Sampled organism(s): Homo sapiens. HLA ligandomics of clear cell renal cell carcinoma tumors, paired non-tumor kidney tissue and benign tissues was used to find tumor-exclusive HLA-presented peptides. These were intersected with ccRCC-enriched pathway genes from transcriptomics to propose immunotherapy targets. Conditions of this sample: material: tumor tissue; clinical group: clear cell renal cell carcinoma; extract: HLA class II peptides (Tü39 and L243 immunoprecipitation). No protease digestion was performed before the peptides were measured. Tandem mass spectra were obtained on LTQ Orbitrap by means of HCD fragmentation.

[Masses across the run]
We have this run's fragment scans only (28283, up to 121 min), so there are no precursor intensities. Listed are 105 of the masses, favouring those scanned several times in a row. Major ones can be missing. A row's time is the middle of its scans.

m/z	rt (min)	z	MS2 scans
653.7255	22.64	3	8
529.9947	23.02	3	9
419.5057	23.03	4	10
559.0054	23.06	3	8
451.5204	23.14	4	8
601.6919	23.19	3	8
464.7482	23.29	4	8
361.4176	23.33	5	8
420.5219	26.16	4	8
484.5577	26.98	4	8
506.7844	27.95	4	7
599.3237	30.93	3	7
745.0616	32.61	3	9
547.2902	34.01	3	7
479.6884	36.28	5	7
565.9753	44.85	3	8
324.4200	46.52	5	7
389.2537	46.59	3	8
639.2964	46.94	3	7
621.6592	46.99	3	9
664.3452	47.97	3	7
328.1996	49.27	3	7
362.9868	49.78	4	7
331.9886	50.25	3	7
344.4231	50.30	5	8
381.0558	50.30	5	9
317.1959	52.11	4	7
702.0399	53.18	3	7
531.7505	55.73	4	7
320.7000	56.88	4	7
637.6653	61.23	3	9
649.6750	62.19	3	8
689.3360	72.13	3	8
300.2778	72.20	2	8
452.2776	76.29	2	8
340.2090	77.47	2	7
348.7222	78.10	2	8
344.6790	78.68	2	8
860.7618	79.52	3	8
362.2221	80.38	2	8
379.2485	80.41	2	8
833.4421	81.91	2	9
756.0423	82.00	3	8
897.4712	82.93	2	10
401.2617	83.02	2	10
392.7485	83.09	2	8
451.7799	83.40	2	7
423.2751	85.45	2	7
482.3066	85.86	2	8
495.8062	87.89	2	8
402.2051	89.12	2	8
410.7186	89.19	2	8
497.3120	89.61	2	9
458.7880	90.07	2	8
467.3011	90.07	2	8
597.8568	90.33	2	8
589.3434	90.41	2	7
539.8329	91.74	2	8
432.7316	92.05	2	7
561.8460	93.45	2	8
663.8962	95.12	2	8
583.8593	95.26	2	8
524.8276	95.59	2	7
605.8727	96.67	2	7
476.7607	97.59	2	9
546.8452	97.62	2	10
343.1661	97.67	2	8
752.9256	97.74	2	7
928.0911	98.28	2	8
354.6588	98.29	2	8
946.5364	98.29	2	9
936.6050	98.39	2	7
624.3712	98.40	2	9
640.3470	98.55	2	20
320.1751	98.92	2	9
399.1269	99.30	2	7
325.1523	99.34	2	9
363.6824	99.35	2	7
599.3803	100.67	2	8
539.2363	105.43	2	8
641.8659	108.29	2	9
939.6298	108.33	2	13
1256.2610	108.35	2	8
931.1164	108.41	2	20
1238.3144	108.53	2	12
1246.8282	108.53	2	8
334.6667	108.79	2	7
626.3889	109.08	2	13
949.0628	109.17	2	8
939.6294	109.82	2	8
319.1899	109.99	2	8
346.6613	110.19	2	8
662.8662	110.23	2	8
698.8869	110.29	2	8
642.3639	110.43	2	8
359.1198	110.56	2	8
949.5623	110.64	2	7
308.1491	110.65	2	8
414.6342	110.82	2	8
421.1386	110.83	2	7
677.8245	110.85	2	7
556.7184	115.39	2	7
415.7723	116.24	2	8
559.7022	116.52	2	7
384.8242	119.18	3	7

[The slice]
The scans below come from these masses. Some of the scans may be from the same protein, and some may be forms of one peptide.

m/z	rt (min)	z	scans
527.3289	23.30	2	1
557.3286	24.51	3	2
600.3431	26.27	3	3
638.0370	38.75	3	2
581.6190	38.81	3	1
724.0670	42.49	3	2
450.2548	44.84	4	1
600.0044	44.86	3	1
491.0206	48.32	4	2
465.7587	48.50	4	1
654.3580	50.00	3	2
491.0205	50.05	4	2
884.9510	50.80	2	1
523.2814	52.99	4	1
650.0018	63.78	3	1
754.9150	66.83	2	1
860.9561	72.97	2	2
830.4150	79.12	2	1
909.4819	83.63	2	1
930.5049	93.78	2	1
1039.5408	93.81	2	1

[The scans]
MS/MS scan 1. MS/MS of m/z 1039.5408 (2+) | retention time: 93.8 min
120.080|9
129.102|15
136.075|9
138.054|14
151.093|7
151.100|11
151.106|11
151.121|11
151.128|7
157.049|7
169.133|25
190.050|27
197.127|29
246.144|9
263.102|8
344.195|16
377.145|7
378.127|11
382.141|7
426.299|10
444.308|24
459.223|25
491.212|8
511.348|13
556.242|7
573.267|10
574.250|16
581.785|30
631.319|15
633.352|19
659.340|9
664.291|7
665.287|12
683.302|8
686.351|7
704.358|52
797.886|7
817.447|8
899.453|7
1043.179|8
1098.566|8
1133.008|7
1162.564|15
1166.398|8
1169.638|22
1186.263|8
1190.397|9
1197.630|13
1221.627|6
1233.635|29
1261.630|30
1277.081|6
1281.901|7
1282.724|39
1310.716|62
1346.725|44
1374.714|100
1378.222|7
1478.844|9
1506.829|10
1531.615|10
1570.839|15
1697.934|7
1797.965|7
Labelled peaks:
y2	246.144
y6	704.358
y7	817.447
b3	382.141
b10	1162.564
b10^2	581.785
b11	1261.630
b11^2	631.319
b12	1374.714
b14	1570.839
y4-NH3	491.212
y6-H2O	686.351
b10-CH4SO	1098.566
b10-NH3^2	573.267
b11-CH4SO	1197.630
b12-CH4SO	1310.716
b14-CH4SO	1506.829
a11	1233.635
a12	1346.725
internal PVF	344.195
internal FDN	377.145
internal PVFD	459.223
imm F	120.080
imm Y	136.075
Proposed peptides:
* M[+15.9949]AYPRISVNNVLPVFDNL | 0.90
From: Cathepsin D (CTSD, P07339)

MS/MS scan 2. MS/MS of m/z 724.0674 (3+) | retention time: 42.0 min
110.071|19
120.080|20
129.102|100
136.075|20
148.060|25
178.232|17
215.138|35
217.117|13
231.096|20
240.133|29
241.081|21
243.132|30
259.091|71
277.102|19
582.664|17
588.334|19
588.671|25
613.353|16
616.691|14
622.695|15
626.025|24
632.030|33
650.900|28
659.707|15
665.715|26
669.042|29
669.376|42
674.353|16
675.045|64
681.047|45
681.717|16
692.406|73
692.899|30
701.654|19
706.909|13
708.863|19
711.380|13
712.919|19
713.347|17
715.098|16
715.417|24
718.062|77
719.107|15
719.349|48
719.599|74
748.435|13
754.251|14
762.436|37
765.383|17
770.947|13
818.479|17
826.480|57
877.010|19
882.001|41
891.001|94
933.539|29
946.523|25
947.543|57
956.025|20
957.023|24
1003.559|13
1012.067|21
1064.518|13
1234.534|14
Labelled peaks:
y1	148.060
y2	277.102
y16^2	957.023
y17^3	681.047
b10^2	613.353
b13^2	762.436
b14^2	826.480
b15^2	891.001
b16^2	947.543
b17^2	1012.067
y2-H2O	259.091
b2-H2O	240.133
b15-H2O^2	882.001
b17-NH3^2	1003.559
p-H2O^3	718.062
Proposed peptides:
* EKAVLRKERDNLAKELEE | 0.85
From: Plasmalemma vesicle-associated protein (PLVAP, Q9BX97)

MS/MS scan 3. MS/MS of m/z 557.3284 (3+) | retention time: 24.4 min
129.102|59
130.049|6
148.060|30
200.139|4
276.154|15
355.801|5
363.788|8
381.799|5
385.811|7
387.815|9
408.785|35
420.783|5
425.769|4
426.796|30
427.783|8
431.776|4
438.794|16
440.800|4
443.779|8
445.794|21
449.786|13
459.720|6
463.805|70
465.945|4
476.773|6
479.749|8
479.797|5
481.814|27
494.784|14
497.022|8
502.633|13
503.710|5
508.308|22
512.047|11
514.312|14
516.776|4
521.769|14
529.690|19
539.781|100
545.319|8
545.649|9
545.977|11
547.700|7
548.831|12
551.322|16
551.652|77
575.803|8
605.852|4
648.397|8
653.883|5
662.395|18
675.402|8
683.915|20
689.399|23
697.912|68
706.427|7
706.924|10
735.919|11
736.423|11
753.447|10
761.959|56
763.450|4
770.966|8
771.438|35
Labelled peaks:
y1	148.060
y2	276.154
y12^2	735.919
y13^2	771.438
b2	200.139
b9^2	548.831
b10^2	605.852
b11^2	662.395
b12^2	697.912
b13^2	761.959
y1-H2O	130.049
b11-NH3^2	653.883
b12-NH3^2	689.399
b13-NH3^2	753.447
p-H2O^3	551.322
p-NH3^3	551.652
y12^2+i	736.423
Proposed peptides:
* KAVLRKERDNLAKE | 0.99
From: Plasmalemma vesicle-associated protein (PLVAP, Q9BX97)

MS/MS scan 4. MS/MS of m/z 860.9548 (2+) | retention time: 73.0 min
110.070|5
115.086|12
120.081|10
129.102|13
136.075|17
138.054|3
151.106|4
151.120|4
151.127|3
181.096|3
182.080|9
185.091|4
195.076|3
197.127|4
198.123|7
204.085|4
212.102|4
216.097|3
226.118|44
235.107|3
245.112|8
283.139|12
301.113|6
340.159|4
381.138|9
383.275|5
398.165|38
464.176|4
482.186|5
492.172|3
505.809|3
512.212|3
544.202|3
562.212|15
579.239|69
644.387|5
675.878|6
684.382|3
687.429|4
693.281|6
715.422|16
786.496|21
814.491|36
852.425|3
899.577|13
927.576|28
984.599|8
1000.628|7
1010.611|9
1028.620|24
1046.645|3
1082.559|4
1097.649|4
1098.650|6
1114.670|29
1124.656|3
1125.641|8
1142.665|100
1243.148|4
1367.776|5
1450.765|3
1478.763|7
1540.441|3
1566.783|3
Labelled peaks:
y1	182.080
y4	482.186
y5	579.239
y6	693.281
b3	383.275
b5	644.387
b6	715.422
b7	814.491
b8	927.576
b9	1028.620
b10	1142.665
b12	1367.776
y4-H2O	464.176
y5-NH3	562.212
b9-H2O	1010.611
b9-H2O^2	505.809
b10-H2O	1124.656
b10-NH3	1125.641
b12-NH3^2	675.878
a6	687.429
a7	786.496
a8	899.577
a9	1000.628
a10	1114.670
internal PQ-CO	198.123
internal NP	212.102
internal TN	216.097
internal PQ	226.118
internal PQG	283.139
internal QGD	301.113
internal NPQ	340.159
internal PQGD	398.165
imm F	120.081
imm Y	136.075
Proposed peptides:
* LIRFNAVLTNPQGDY | 0.99
From: Complement C1q subcomponent subunit C (C1QC, P02747)

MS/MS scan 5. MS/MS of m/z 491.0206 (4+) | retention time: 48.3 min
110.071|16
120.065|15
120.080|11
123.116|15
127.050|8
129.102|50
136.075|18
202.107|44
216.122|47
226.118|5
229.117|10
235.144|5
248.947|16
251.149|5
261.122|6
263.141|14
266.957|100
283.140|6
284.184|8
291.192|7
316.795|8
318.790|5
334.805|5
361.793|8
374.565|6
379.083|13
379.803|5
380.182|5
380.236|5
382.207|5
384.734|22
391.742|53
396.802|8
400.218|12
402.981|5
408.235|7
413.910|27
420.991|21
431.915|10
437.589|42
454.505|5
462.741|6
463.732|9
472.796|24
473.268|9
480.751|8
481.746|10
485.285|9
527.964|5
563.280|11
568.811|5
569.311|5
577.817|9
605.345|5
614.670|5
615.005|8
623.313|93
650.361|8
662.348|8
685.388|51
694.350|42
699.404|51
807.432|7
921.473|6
Labelled peaks:
y1	120.065
y3	380.182
y5	623.313
y6	694.350
y7	807.432
y8	921.473
y11^2	650.361
b4	400.218
b5	563.280
b6	662.348
b10^2	577.817
b14^3	527.964
b16^3	614.670
b3-H2O	283.140
b4-H2O	382.207
b10-H2O^2	568.811
imm H	110.071
imm Y	136.075
b10-H2O^2+i	569.311
b16^3+i	615.005
Proposed peptides:
* GDKVYVHLKNLASRPYT | 0.99
From: Ceruloplasmin (CP, P00450)

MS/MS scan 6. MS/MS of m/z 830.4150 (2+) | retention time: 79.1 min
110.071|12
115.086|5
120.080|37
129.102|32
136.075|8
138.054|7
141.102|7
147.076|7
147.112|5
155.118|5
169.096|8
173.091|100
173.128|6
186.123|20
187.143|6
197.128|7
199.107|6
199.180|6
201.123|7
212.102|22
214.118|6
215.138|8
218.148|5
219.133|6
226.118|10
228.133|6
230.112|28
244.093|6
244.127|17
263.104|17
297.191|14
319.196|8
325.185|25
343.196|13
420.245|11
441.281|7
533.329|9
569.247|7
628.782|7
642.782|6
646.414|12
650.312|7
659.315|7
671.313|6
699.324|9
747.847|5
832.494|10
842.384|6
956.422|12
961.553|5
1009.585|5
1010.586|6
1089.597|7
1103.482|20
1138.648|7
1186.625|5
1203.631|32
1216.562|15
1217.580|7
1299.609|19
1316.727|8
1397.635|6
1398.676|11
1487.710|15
Labelled peaks:
y2	173.091
y3	244.127
y4	343.196
b8	842.384
b9	956.422
b10	1103.482
b11	1216.562
b12^2	659.315
b14	1487.710
y3-H2O	226.118
y4-H2O	325.185
b12-H2O	1299.609
b12-H2O^2	650.312
b13-H2O	1398.676
imm H	110.071
imm F	120.080
Proposed peptides:
* ADNGFLSHNFLTVAPG | 0.90
From: Tensin-3 (TNS3, Q68CZ2)
Likely also present: GATLINEQWLLTTAK, charge 2, m/z 829.96; its peaks: y1 147.112, y2 218.148, b3 230.112, y3 319.196, y4 420.245, y5 533.329, y6 646.414, y7 832.494, y9 1089.597, y10 1203.631

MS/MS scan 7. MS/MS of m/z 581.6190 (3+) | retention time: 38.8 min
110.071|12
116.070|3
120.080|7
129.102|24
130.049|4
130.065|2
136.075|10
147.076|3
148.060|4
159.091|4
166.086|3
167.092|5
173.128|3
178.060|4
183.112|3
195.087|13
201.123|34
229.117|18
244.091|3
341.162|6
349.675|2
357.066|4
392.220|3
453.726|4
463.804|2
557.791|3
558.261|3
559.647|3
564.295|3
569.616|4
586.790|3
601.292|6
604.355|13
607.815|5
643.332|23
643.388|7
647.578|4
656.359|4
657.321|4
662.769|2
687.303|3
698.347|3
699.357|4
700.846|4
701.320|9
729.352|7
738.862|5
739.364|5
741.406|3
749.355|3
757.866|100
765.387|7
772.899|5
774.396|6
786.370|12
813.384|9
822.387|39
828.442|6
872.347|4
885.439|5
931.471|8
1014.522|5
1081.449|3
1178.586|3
Labelled peaks:
y5	643.388
y10^2	607.815
y11^2	643.332
y12^2	700.846
y13^2	729.352
y14^2	757.866
y15^2	822.387
b2	229.117
y14-NH3^2	749.355
y15-H2O^2	813.384
a2	201.123
internal DQ	244.091
Proposed peptides:
* VEGGDAGNREDQINRL | 0.90
From: Large ribosomal subunit protein uL30 (RPL7, P18124)
Likely also present: VETRDGQVINETSQHHDDLE, charge 4, m/z 581.27; its peaks: y1 148.060, b5 601.292, b7 786.370, b8 885.439, y9 1081.449

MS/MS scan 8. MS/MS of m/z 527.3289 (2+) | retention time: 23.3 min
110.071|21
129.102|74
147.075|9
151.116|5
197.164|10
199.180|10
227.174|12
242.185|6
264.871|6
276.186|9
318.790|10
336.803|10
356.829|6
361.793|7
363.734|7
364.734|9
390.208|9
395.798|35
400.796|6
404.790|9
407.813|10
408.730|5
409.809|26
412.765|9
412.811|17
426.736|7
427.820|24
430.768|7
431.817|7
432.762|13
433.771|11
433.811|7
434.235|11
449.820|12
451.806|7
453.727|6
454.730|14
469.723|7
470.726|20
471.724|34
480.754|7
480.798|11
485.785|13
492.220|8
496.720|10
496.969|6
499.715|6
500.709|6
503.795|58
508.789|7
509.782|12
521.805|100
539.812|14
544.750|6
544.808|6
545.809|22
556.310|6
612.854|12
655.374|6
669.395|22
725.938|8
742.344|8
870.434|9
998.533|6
Labelled peaks: no ion series assigned
Proposed peptides: unassigned

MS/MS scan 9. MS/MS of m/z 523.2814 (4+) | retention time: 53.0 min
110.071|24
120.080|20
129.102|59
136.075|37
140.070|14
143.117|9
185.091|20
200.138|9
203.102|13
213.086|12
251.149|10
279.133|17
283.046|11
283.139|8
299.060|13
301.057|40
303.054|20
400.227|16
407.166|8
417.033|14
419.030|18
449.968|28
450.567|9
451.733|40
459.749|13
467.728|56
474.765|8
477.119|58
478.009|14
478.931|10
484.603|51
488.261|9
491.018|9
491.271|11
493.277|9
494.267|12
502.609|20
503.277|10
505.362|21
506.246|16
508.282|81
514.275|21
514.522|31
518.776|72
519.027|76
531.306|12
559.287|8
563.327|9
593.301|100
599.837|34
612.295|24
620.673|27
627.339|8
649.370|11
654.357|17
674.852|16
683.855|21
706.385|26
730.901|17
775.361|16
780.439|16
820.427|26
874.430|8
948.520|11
Labelled peaks:
y2	279.133
y5	593.301
y6	706.385
y7	820.427
y8	948.520
y8^2	474.765
y9^2	531.306
y10^2	599.837
y10^3	400.227
y11^2	649.370
y12^2	730.901
y13^2	780.439
y14^3	563.327
y16^3	620.673
y17^3	654.357
y17^4	491.018
b2-H2O	213.086
b6-H2O	612.295
b7-H2O	775.361
b8-H2O	874.430
b9-H2O^2	506.246
b12-H2O^2	683.855
a2	203.102
p-H2O^4	518.776
p-NH3^4	519.027
internal HL	251.149
imm H	110.071
imm Y	136.075
y17^4+i	491.271
Proposed peptides:
* ETGDKVYVHLKNLASRPY | 0.99
From: Ceruloplasmin (CP, P00450)

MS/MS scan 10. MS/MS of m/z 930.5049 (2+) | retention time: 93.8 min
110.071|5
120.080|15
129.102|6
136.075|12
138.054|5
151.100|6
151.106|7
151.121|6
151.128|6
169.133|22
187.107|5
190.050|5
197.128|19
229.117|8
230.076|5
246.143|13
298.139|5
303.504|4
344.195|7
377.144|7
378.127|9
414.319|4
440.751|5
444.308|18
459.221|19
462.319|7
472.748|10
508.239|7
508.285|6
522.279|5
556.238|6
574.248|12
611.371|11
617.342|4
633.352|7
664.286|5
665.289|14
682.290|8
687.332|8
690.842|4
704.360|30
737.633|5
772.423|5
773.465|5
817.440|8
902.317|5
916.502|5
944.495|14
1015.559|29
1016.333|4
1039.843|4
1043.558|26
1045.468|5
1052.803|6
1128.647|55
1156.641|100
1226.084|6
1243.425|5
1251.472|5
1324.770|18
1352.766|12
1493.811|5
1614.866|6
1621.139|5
Compared with scan 1, this peptide measures about 218.07 Da lighter. Recurring here: that scan's y2, y6 and y7. Shifted by that mass, divided by the ion's charge: scan 1's b10 to 944.495 (b8 here), b10^2 to 472.748 (b8^2 here), b11 to 1043.558 (b9 here), b11^2 to 522.279 (b9^2 here), b12 to 1156.641 (b10 here).
Labelled peaks:
y2	246.143
y4	508.239
y6	704.360
y7	817.440
y8	916.502
b5	617.342
b8	944.495
b8^2	472.748
b9	1043.558
b9^2	522.279
b10	1156.641
b12	1352.766
b14	1614.866
y2-NH3	229.117
y6-NH3	687.332
a9	1015.559
a10	1128.647
a12	1324.770
internal PV-CO	169.133
internal SV	187.107
internal PV	197.128
internal DN	230.076
internal PVF	344.195
internal FDN	377.144
internal PVFD	459.221
imm F	120.080
imm Y	136.075
Proposed peptides:
* YPRISVNNVLPVFDNL | 0.90
From: Cathepsin D (CTSD, P07339)

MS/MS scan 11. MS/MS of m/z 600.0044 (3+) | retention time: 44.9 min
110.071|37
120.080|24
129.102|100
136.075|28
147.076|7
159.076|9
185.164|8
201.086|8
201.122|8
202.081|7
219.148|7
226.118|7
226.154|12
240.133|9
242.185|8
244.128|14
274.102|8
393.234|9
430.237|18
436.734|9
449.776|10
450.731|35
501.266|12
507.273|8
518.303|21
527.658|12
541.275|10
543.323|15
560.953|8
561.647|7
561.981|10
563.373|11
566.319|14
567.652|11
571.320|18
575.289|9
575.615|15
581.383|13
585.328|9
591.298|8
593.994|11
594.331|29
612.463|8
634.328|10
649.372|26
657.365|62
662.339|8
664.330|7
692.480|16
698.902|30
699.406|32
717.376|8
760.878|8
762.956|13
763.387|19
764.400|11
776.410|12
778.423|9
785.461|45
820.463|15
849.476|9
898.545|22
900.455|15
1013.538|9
Labelled peaks:
y4	430.237
y5	543.323
y6	657.365
y7	785.461
y7^2	393.234
y8	898.545
y8^2	449.776
y9^2	518.303
y11^2	649.372
y12^2	698.902
y13^2	762.956
y14^2	820.463
y15^3	566.319
b2	159.076
b3	274.102
b5	501.266
b6	664.330
b7	763.387
b8	900.455
b8^2	450.731
b9	1013.538
b9^2	507.273
b10^2	571.320
p-H2O^3	593.994
p-NH3^3	594.331
internal LK	242.185
internal DK	244.128
imm H	110.071
imm Y	136.075
y12^2+i	699.406
Proposed peptides:
* TGDKVYVHLKNLASRP | 0.99
From: Ceruloplasmin (CP, P00450)

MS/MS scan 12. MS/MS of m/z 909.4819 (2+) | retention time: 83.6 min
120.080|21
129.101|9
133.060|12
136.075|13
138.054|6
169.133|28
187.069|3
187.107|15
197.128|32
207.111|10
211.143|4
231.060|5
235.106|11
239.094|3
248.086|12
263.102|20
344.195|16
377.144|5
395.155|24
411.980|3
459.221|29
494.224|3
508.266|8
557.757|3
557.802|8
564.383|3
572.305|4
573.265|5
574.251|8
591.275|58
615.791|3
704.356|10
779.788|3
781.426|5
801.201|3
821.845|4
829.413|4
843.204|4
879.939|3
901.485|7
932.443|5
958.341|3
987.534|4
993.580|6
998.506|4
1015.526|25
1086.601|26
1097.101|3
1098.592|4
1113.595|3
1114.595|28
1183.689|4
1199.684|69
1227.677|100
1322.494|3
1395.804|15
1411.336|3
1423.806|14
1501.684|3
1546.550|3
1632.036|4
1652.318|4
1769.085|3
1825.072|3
Labelled peaks:
y1	133.060
y2	248.086
y3	395.155
y4	494.224
y5	591.275
y6	704.356
b2	235.106
b8	901.485
b9	1015.526
b9^2	508.266
b10	1114.595
b10^2	557.802
b11	1227.677
b13	1423.806
y2-NH3	231.060
y3-H2O	377.144
y5-H2O	573.265
y5-NH3	574.251
b9-NH3	998.506
a2	207.111
a9	987.534
a10	1086.601
a11	1199.684
a13	1395.804
internal PV-CO	169.133
internal SV	187.107
internal PV	197.128
internal LP	211.143
internal FD	263.102
internal PVF	344.195
internal PVFD	459.221
imm F	120.080
imm Y	136.075
Proposed peptides:
* AYPRISVNNVLPVFDN | 0.99
From: Cathepsin D (CTSD, P07339)

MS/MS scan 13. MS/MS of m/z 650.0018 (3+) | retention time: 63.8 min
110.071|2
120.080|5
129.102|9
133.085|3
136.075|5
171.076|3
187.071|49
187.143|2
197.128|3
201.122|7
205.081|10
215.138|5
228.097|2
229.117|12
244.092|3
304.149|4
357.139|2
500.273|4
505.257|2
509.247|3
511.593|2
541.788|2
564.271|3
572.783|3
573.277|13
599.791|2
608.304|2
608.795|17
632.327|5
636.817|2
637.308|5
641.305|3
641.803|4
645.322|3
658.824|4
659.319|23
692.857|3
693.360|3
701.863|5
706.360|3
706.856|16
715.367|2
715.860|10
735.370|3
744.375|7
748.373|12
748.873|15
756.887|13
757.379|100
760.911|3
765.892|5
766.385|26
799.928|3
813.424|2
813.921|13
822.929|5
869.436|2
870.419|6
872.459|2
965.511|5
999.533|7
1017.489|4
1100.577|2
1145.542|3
Labelled peaks:
y8	965.511
y14^2	760.911
b2	171.076
b3	228.097
b4	357.139
y2-H2O	229.117
imm H	110.071
Proposed peptides:
* [+42.0106]-AGGEAGVTLGQPHLSRQDL | 0.90
From: Eukaryotic translation initiation factor 2 subunit 3B (EIF2S3B, Q2VIR3) (or a close relative)

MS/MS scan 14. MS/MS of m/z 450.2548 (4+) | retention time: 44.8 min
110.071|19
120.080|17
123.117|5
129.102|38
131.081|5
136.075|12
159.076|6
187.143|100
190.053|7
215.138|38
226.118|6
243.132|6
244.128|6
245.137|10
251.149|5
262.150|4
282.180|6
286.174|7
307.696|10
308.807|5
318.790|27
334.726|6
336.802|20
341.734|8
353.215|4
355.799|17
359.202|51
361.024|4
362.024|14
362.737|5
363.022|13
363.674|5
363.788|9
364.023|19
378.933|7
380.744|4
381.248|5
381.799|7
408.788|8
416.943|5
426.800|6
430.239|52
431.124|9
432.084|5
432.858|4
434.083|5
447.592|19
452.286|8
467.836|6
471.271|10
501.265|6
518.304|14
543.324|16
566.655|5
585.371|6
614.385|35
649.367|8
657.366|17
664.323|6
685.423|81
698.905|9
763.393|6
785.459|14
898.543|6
The same neutral mass as scan 11, in a different charge state and at about the same time. Recurring here: scan 11's y4, y5, y6, y7, y8, y9^2, y11^2 and y12^2.
Labelled peaks:
y3	359.202
y4	430.239
y5	543.324
y6	657.366
y7	785.459
y8	898.543
y9^2	518.304
y11^2	649.367
y12^2	698.905
b2	159.076
b5	501.265
b6	664.323
b7	763.393
a2	131.081
imm H	110.071
imm Y	136.075
Proposed peptides:
* TGDKVYVHLKNLASRP | 0.99
From: Ceruloplasmin (CP, P00450)

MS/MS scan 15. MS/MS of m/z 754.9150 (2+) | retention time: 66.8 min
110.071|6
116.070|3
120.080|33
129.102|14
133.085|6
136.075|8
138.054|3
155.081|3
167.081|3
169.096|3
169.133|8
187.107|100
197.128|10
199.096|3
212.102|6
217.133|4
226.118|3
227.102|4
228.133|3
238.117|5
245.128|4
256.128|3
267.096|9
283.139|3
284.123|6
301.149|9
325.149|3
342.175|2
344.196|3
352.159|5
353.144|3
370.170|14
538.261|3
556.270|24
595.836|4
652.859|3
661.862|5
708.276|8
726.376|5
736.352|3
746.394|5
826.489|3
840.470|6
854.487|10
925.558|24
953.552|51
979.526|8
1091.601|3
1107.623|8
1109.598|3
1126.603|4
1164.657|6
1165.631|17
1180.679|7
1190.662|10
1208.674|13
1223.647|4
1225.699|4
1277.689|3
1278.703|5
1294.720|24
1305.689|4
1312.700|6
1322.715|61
Labelled peaks:
y2	187.107
y3	301.149
y6	556.270
y12	1165.631
y13	1312.700
b2	197.128
b3	344.196
b8	840.470
b9	953.552
b11	1107.623
b12	1208.674
b13	1322.715
b13^2	661.862
y2-H2O	169.096
y3-H2O	283.139
y3-NH3	284.123
y6-H2O	538.261
b12-H2O	1190.662
b12-H2O^2	595.836
b13-NH3	1305.689
b13-H2O^2	652.859
a2	169.133
a9	925.558
a12	1180.679
a13	1294.720
p-NH3^2	746.394
internal PG	155.081
internal NP	212.102
internal PF-CO	217.133
internal PGT-H2O	238.117
internal PF	245.128
internal PGT	256.128
internal PGTN	370.170
imm F	120.080
Proposed peptides:
* VPFPRVGSLPGTNPA | 0.99
From: Decreased expression in renal and prostate cancer protein (DERPC, P0CG12)

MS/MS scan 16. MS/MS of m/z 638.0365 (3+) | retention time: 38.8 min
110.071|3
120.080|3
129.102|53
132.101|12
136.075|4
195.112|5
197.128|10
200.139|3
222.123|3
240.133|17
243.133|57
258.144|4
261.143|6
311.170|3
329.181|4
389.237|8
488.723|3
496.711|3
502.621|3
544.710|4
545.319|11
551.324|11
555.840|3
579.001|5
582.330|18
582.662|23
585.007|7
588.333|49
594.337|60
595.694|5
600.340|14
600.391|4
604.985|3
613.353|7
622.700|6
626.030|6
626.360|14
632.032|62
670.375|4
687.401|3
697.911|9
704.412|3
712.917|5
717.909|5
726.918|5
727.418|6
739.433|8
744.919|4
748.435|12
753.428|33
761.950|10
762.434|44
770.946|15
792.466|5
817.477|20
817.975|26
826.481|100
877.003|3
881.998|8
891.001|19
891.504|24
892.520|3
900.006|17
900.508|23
Compared with scan 2, the neutral mass is about 258.09 Da lighter. The peaks in common include scan 2's b10^2, b13^2, b14^2 and b15^2.
Labelled peaks:
y1	132.101
y2	261.143
y3	389.237
y6	687.401
y13^2	792.466
b2	258.144
b3	329.181
b9^2	555.840
b10^2	613.353
b11^2	670.375
b12^2	726.918
b13^2	762.434
b14^2	826.481
b15^2	891.001
y2-H2O	243.133
b2-H2O	240.133
b3-H2O	311.170
b12-H2O^2	717.909
b13-H2O^2	753.428
b14-H2O^2	817.477
b14-NH3^2	817.975
b15-H2O^2	881.998
p-H2O^3	632.032
internal KA	200.139
b12^2+i	727.418
b15^2+i	891.504
Proposed peptides:
* EKAVLRKERDNLAKEL | 0.99
From: Plasmalemma vesicle-associated protein (PLVAP, Q9BX97)

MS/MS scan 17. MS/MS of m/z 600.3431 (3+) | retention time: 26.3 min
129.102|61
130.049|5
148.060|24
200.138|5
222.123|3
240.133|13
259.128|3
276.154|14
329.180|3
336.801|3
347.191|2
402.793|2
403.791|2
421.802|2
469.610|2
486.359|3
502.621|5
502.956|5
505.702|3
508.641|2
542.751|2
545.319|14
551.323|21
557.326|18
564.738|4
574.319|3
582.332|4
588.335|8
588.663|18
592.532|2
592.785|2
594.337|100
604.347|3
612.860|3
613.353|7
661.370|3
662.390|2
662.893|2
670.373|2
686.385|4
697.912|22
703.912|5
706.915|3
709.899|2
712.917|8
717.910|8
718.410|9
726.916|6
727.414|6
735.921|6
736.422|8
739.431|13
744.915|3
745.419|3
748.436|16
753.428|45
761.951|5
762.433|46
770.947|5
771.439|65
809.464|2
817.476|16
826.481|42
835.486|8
Against scan 16, the neutral mass is about 113.08 Da lighter. Recurring here: that scan's b3, b10^2, b11^2, b12^2, b13^2 and b14^2. Moved by the same mass, divided by the ion's charge: scan 16's y2 to 148.060 (y1 here), y3 to 276.154 (y2 here), y6 to 574.319 (y5 here), y13^2 to 735.921 (y12^2 here).
Labelled peaks:
y1	148.060
y2	276.154
y3	347.191
y5	574.319
y11^2	686.385
y12^2	735.921
y13^2	771.439
y14^2	835.486
y14^3	557.326
b3	329.180
b10^2	613.353
b11^2	670.373
b12^2	726.916
b13^2	762.433
b14^2	826.481
y1-H2O	130.049
y2-NH3	259.128
y12-NH3^2	727.414
b2-H2O	240.133
b10-H2O^2	604.347
b11-H2O^2	661.370
b12-H2O^2	717.910
b13-H2O^2	753.428
b14-H2O^2	817.476
p-H2O^3	594.337
internal KA	200.138
b12-H2O^2+i	718.410
y12^2+i	736.422
Proposed peptides:
* EKAVLRKERDNLAKE | 0.99
From: Plasmalemma vesicle-associated protein (PLVAP, Q9BX97)

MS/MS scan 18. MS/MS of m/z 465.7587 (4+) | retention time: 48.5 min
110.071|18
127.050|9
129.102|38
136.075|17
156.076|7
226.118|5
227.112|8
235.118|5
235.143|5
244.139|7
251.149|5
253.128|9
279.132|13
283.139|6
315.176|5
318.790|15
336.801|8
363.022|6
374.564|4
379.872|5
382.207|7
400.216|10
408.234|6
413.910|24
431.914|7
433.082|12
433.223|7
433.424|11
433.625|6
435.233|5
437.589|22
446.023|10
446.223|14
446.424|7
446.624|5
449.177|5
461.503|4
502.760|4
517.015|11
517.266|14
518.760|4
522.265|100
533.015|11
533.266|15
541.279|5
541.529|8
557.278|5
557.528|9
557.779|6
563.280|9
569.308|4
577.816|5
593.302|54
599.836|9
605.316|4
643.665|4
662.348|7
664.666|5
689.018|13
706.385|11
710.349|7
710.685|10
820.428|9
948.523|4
Relative to scan 5, this peptide measures about 101.05 Da lighter. Shared peaks include scan 5's b4, b5, b6 and b10^2. Moved by the same mass: that scan's y3 to 279.132 (y2 here), y5 to 522.265 (y4 here), y6 to 593.302 (y5 here), y7 to 706.385 (y6 here), y8 to 820.428 (y7 here).
Labelled peaks:
y2	279.132
y3	435.233
y4	522.265
y5	593.302
y6	706.385
y7	820.428
y8	948.523
y10^2	599.836
b4	400.216
b5	563.280
b6	662.348
b10^2	577.816
b3-H2O	283.139
b4-H2O	382.207
b10-NH3^2	569.308
p-NH3^4	461.503
internal SR	244.139
internal HL	251.149
internal ASR	315.176
imm H	110.071
imm Y	136.075
Proposed peptides:
* GDKVYVHLKNLASRPY | 0.99
From: Ceruloplasmin (CP, P00450)

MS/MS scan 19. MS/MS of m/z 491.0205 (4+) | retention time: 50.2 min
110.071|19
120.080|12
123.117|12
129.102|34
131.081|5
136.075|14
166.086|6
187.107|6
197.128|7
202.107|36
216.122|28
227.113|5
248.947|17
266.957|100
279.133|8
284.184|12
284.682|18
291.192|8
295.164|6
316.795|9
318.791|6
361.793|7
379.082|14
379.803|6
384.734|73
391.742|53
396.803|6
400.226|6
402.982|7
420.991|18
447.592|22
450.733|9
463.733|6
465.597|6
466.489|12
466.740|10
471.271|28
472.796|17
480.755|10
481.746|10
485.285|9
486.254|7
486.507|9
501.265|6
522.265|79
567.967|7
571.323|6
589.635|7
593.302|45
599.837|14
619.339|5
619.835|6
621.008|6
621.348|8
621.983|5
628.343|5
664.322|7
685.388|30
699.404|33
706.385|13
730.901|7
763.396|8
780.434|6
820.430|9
Against scan 18, the neutral mass is about 101.05 Da heavier. The peaks in common include scan 18's y2, y4, y5, y6, y7 and y10^2. Moved by the same mass, divided by the ion's charge: scan 18's b4 to 501.265 (b5 here), b5 to 664.322 (b6 here), b6 to 763.396 (b7 here), b10^2 to 628.343 (b11^2 here).
Labelled peaks:
y2	279.133
y4	522.265
y5	593.302
y6	706.385
y7	820.430
y10^2	599.837
y10^3	400.226
y12^2	730.901
y13^2	780.434
b5	501.265
b6	664.322
b7	763.396
b8^2	450.733
b10^2	571.323
b11^2	628.343
b11-H2O^2	619.339
a2	131.081
imm H	110.071
imm Y	136.075
b11-H2O^2+i	619.835
Proposed peptides:
* TGDKVYVHLKNLASRPY | 0.99
From: Ceruloplasmin (CP, P00450)

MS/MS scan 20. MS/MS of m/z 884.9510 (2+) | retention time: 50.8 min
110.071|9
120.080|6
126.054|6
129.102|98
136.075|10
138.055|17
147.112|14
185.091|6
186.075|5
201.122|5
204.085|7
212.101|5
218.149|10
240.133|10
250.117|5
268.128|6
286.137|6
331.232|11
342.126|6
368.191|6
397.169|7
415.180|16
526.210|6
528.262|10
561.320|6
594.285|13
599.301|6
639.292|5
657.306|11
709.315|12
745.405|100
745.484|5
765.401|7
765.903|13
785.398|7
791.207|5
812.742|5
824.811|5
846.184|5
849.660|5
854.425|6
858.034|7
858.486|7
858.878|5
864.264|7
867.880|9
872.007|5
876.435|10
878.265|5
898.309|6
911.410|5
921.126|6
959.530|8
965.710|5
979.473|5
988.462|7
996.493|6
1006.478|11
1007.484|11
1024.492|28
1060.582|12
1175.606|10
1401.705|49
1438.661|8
Labelled peaks:
y1	147.112
y2	218.149
y3	331.232
y5	561.320
y7	745.405
y8	858.486
y9	959.530
y10	1060.582
y11	1175.606
y13	1401.705
y14^2	765.401
b3	368.191
b5	594.285
b6	709.315
b8	911.410
b9	1024.492
b13	1438.661
y1-H2O	129.102
y2-NH3	201.122
b9-H2O	1006.478
a2	212.101
a9	996.493
p-NH3^2	876.435
internal PS	185.091
internal PST-H2O	268.128
internal PST	286.137
internal PED	342.126
internal PSTE	415.180
internal PSTEL	528.262
internal PSTELA	599.301
internal PEDTTI	657.306
y14^2+i	765.903
b9-H2O+i	1007.484
Proposed peptides:
* [-17.0265]-QQKPEDTTIPSTELAK | 0.99
From: 26S proteasome non-ATPase regulatory subunit 8 (PSMD8, P48556)

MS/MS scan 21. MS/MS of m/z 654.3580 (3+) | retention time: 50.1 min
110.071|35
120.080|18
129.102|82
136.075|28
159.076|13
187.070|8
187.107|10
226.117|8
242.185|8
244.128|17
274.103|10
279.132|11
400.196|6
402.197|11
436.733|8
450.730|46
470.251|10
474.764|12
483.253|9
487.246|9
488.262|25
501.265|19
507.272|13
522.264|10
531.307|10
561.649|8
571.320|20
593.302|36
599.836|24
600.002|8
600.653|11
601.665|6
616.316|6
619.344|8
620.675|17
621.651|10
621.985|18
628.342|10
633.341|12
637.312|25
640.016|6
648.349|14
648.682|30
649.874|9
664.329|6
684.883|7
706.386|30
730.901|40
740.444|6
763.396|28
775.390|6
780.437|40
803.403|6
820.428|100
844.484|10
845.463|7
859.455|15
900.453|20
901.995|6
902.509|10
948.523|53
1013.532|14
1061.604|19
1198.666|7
Same neutral mass as scan 19, in a different charge state and at about the same time. Recurring here: that scan's y2, y4, y5, y6, y7, y10^2, y12^2 and y13^2.
Labelled peaks:
y2	279.132
y4	522.264
y5	593.302
y6	706.386
y7	820.428
y8	948.523
y8^2	474.764
y9	1061.604
y9^2	531.307
y10	1198.666
y10^2	599.836
y12^2	730.901
y13^2	780.437
y14^2	844.484
y15^2	901.995
y15^3	601.665
y16^3	620.675
b2	159.076
b3	274.103
b4	402.197
b5	501.265
b6	664.329
b7	763.396
b8	900.453
b8^2	450.730
b9	1013.532
b9^2	507.272
b10^2	571.320
b11^2	628.342
b12^2	684.883
y7-NH3	803.403
b5-H2O	483.253
p-H2O^3	648.349
p-NH3^3	648.682
internal LK	242.185
internal DK	244.128
internal YVH	400.196
imm H	110.071
imm Y	136.075
Proposed peptides:
* TGDKVYVHLKNLASRPY | 0.99
From: Ceruloplasmin (CP, P00450)

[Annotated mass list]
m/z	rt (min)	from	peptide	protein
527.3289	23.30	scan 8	unassigned	-
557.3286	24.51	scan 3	KAVLRKERDNLAKE	PLVAP
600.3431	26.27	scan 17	EKAVLRKERDNLAKE	PLVAP
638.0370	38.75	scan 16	EKAVLRKERDNLAKEL	PLVAP
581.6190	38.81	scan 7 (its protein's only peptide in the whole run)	VEGGDAGNREDQINRL	RPL7 (rests on one peptide)
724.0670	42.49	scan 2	EKAVLRKERDNLAKELEE	PLVAP
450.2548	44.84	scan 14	TGDKVYVHLKNLASRP	CP
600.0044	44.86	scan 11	TGDKVYVHLKNLASRP	CP
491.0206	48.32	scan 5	GDKVYVHLKNLASRPYT	CP
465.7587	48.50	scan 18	GDKVYVHLKNLASRPY	CP
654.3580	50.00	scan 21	TGDKVYVHLKNLASRPY	CP
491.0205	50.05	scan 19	TGDKVYVHLKNLASRPY	CP
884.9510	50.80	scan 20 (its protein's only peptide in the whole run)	[-17.0265]-QQKPEDTTIPSTELAK	PSMD8 (rests on one peptide)
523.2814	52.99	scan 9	ETGDKVYVHLKNLASRPY	CP
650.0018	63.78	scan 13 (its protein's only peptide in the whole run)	[+42.0106]-AGGEAGVTLGQPHLSRQDL	EIF2S3B (or a close relative) (rests on one peptide)
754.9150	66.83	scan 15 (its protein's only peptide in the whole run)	VPFPRVGSLPGTNPA	DERPC (rests on one peptide)
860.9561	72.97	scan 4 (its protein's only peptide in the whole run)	LIRFNAVLTNPQGDY	C1QC (rests on one peptide)
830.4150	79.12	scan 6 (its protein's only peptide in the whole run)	ADNGFLSHNFLTVAPG	TNS3 (rests on one peptide)
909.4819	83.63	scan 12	AYPRISVNNVLPVFDN	CTSD
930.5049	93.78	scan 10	YPRISVNNVLPVFDNL	CTSD
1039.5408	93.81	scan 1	M[+15.9949]AYPRISVNNVLPVFDNL	CTSD

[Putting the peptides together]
- Scans 1, 10 and 12: 3 peptides of Cathepsin D (CTSD, P07339). These scans cover residues 201-218 of its 412 residues.
- Scans 2, 3, 16 and 17: 4 peptides of Plasmalemma vesicle-associated protein (PLVAP, Q9BX97). These scans cover residues 350-367 of its 442 residues.
- Scans 5, 9, 11, 14, 18, 19 and 21: 5 peptides of Ceruloplasmin (CP, P00450). These scans cover residues 100-118 of its 1065 residues.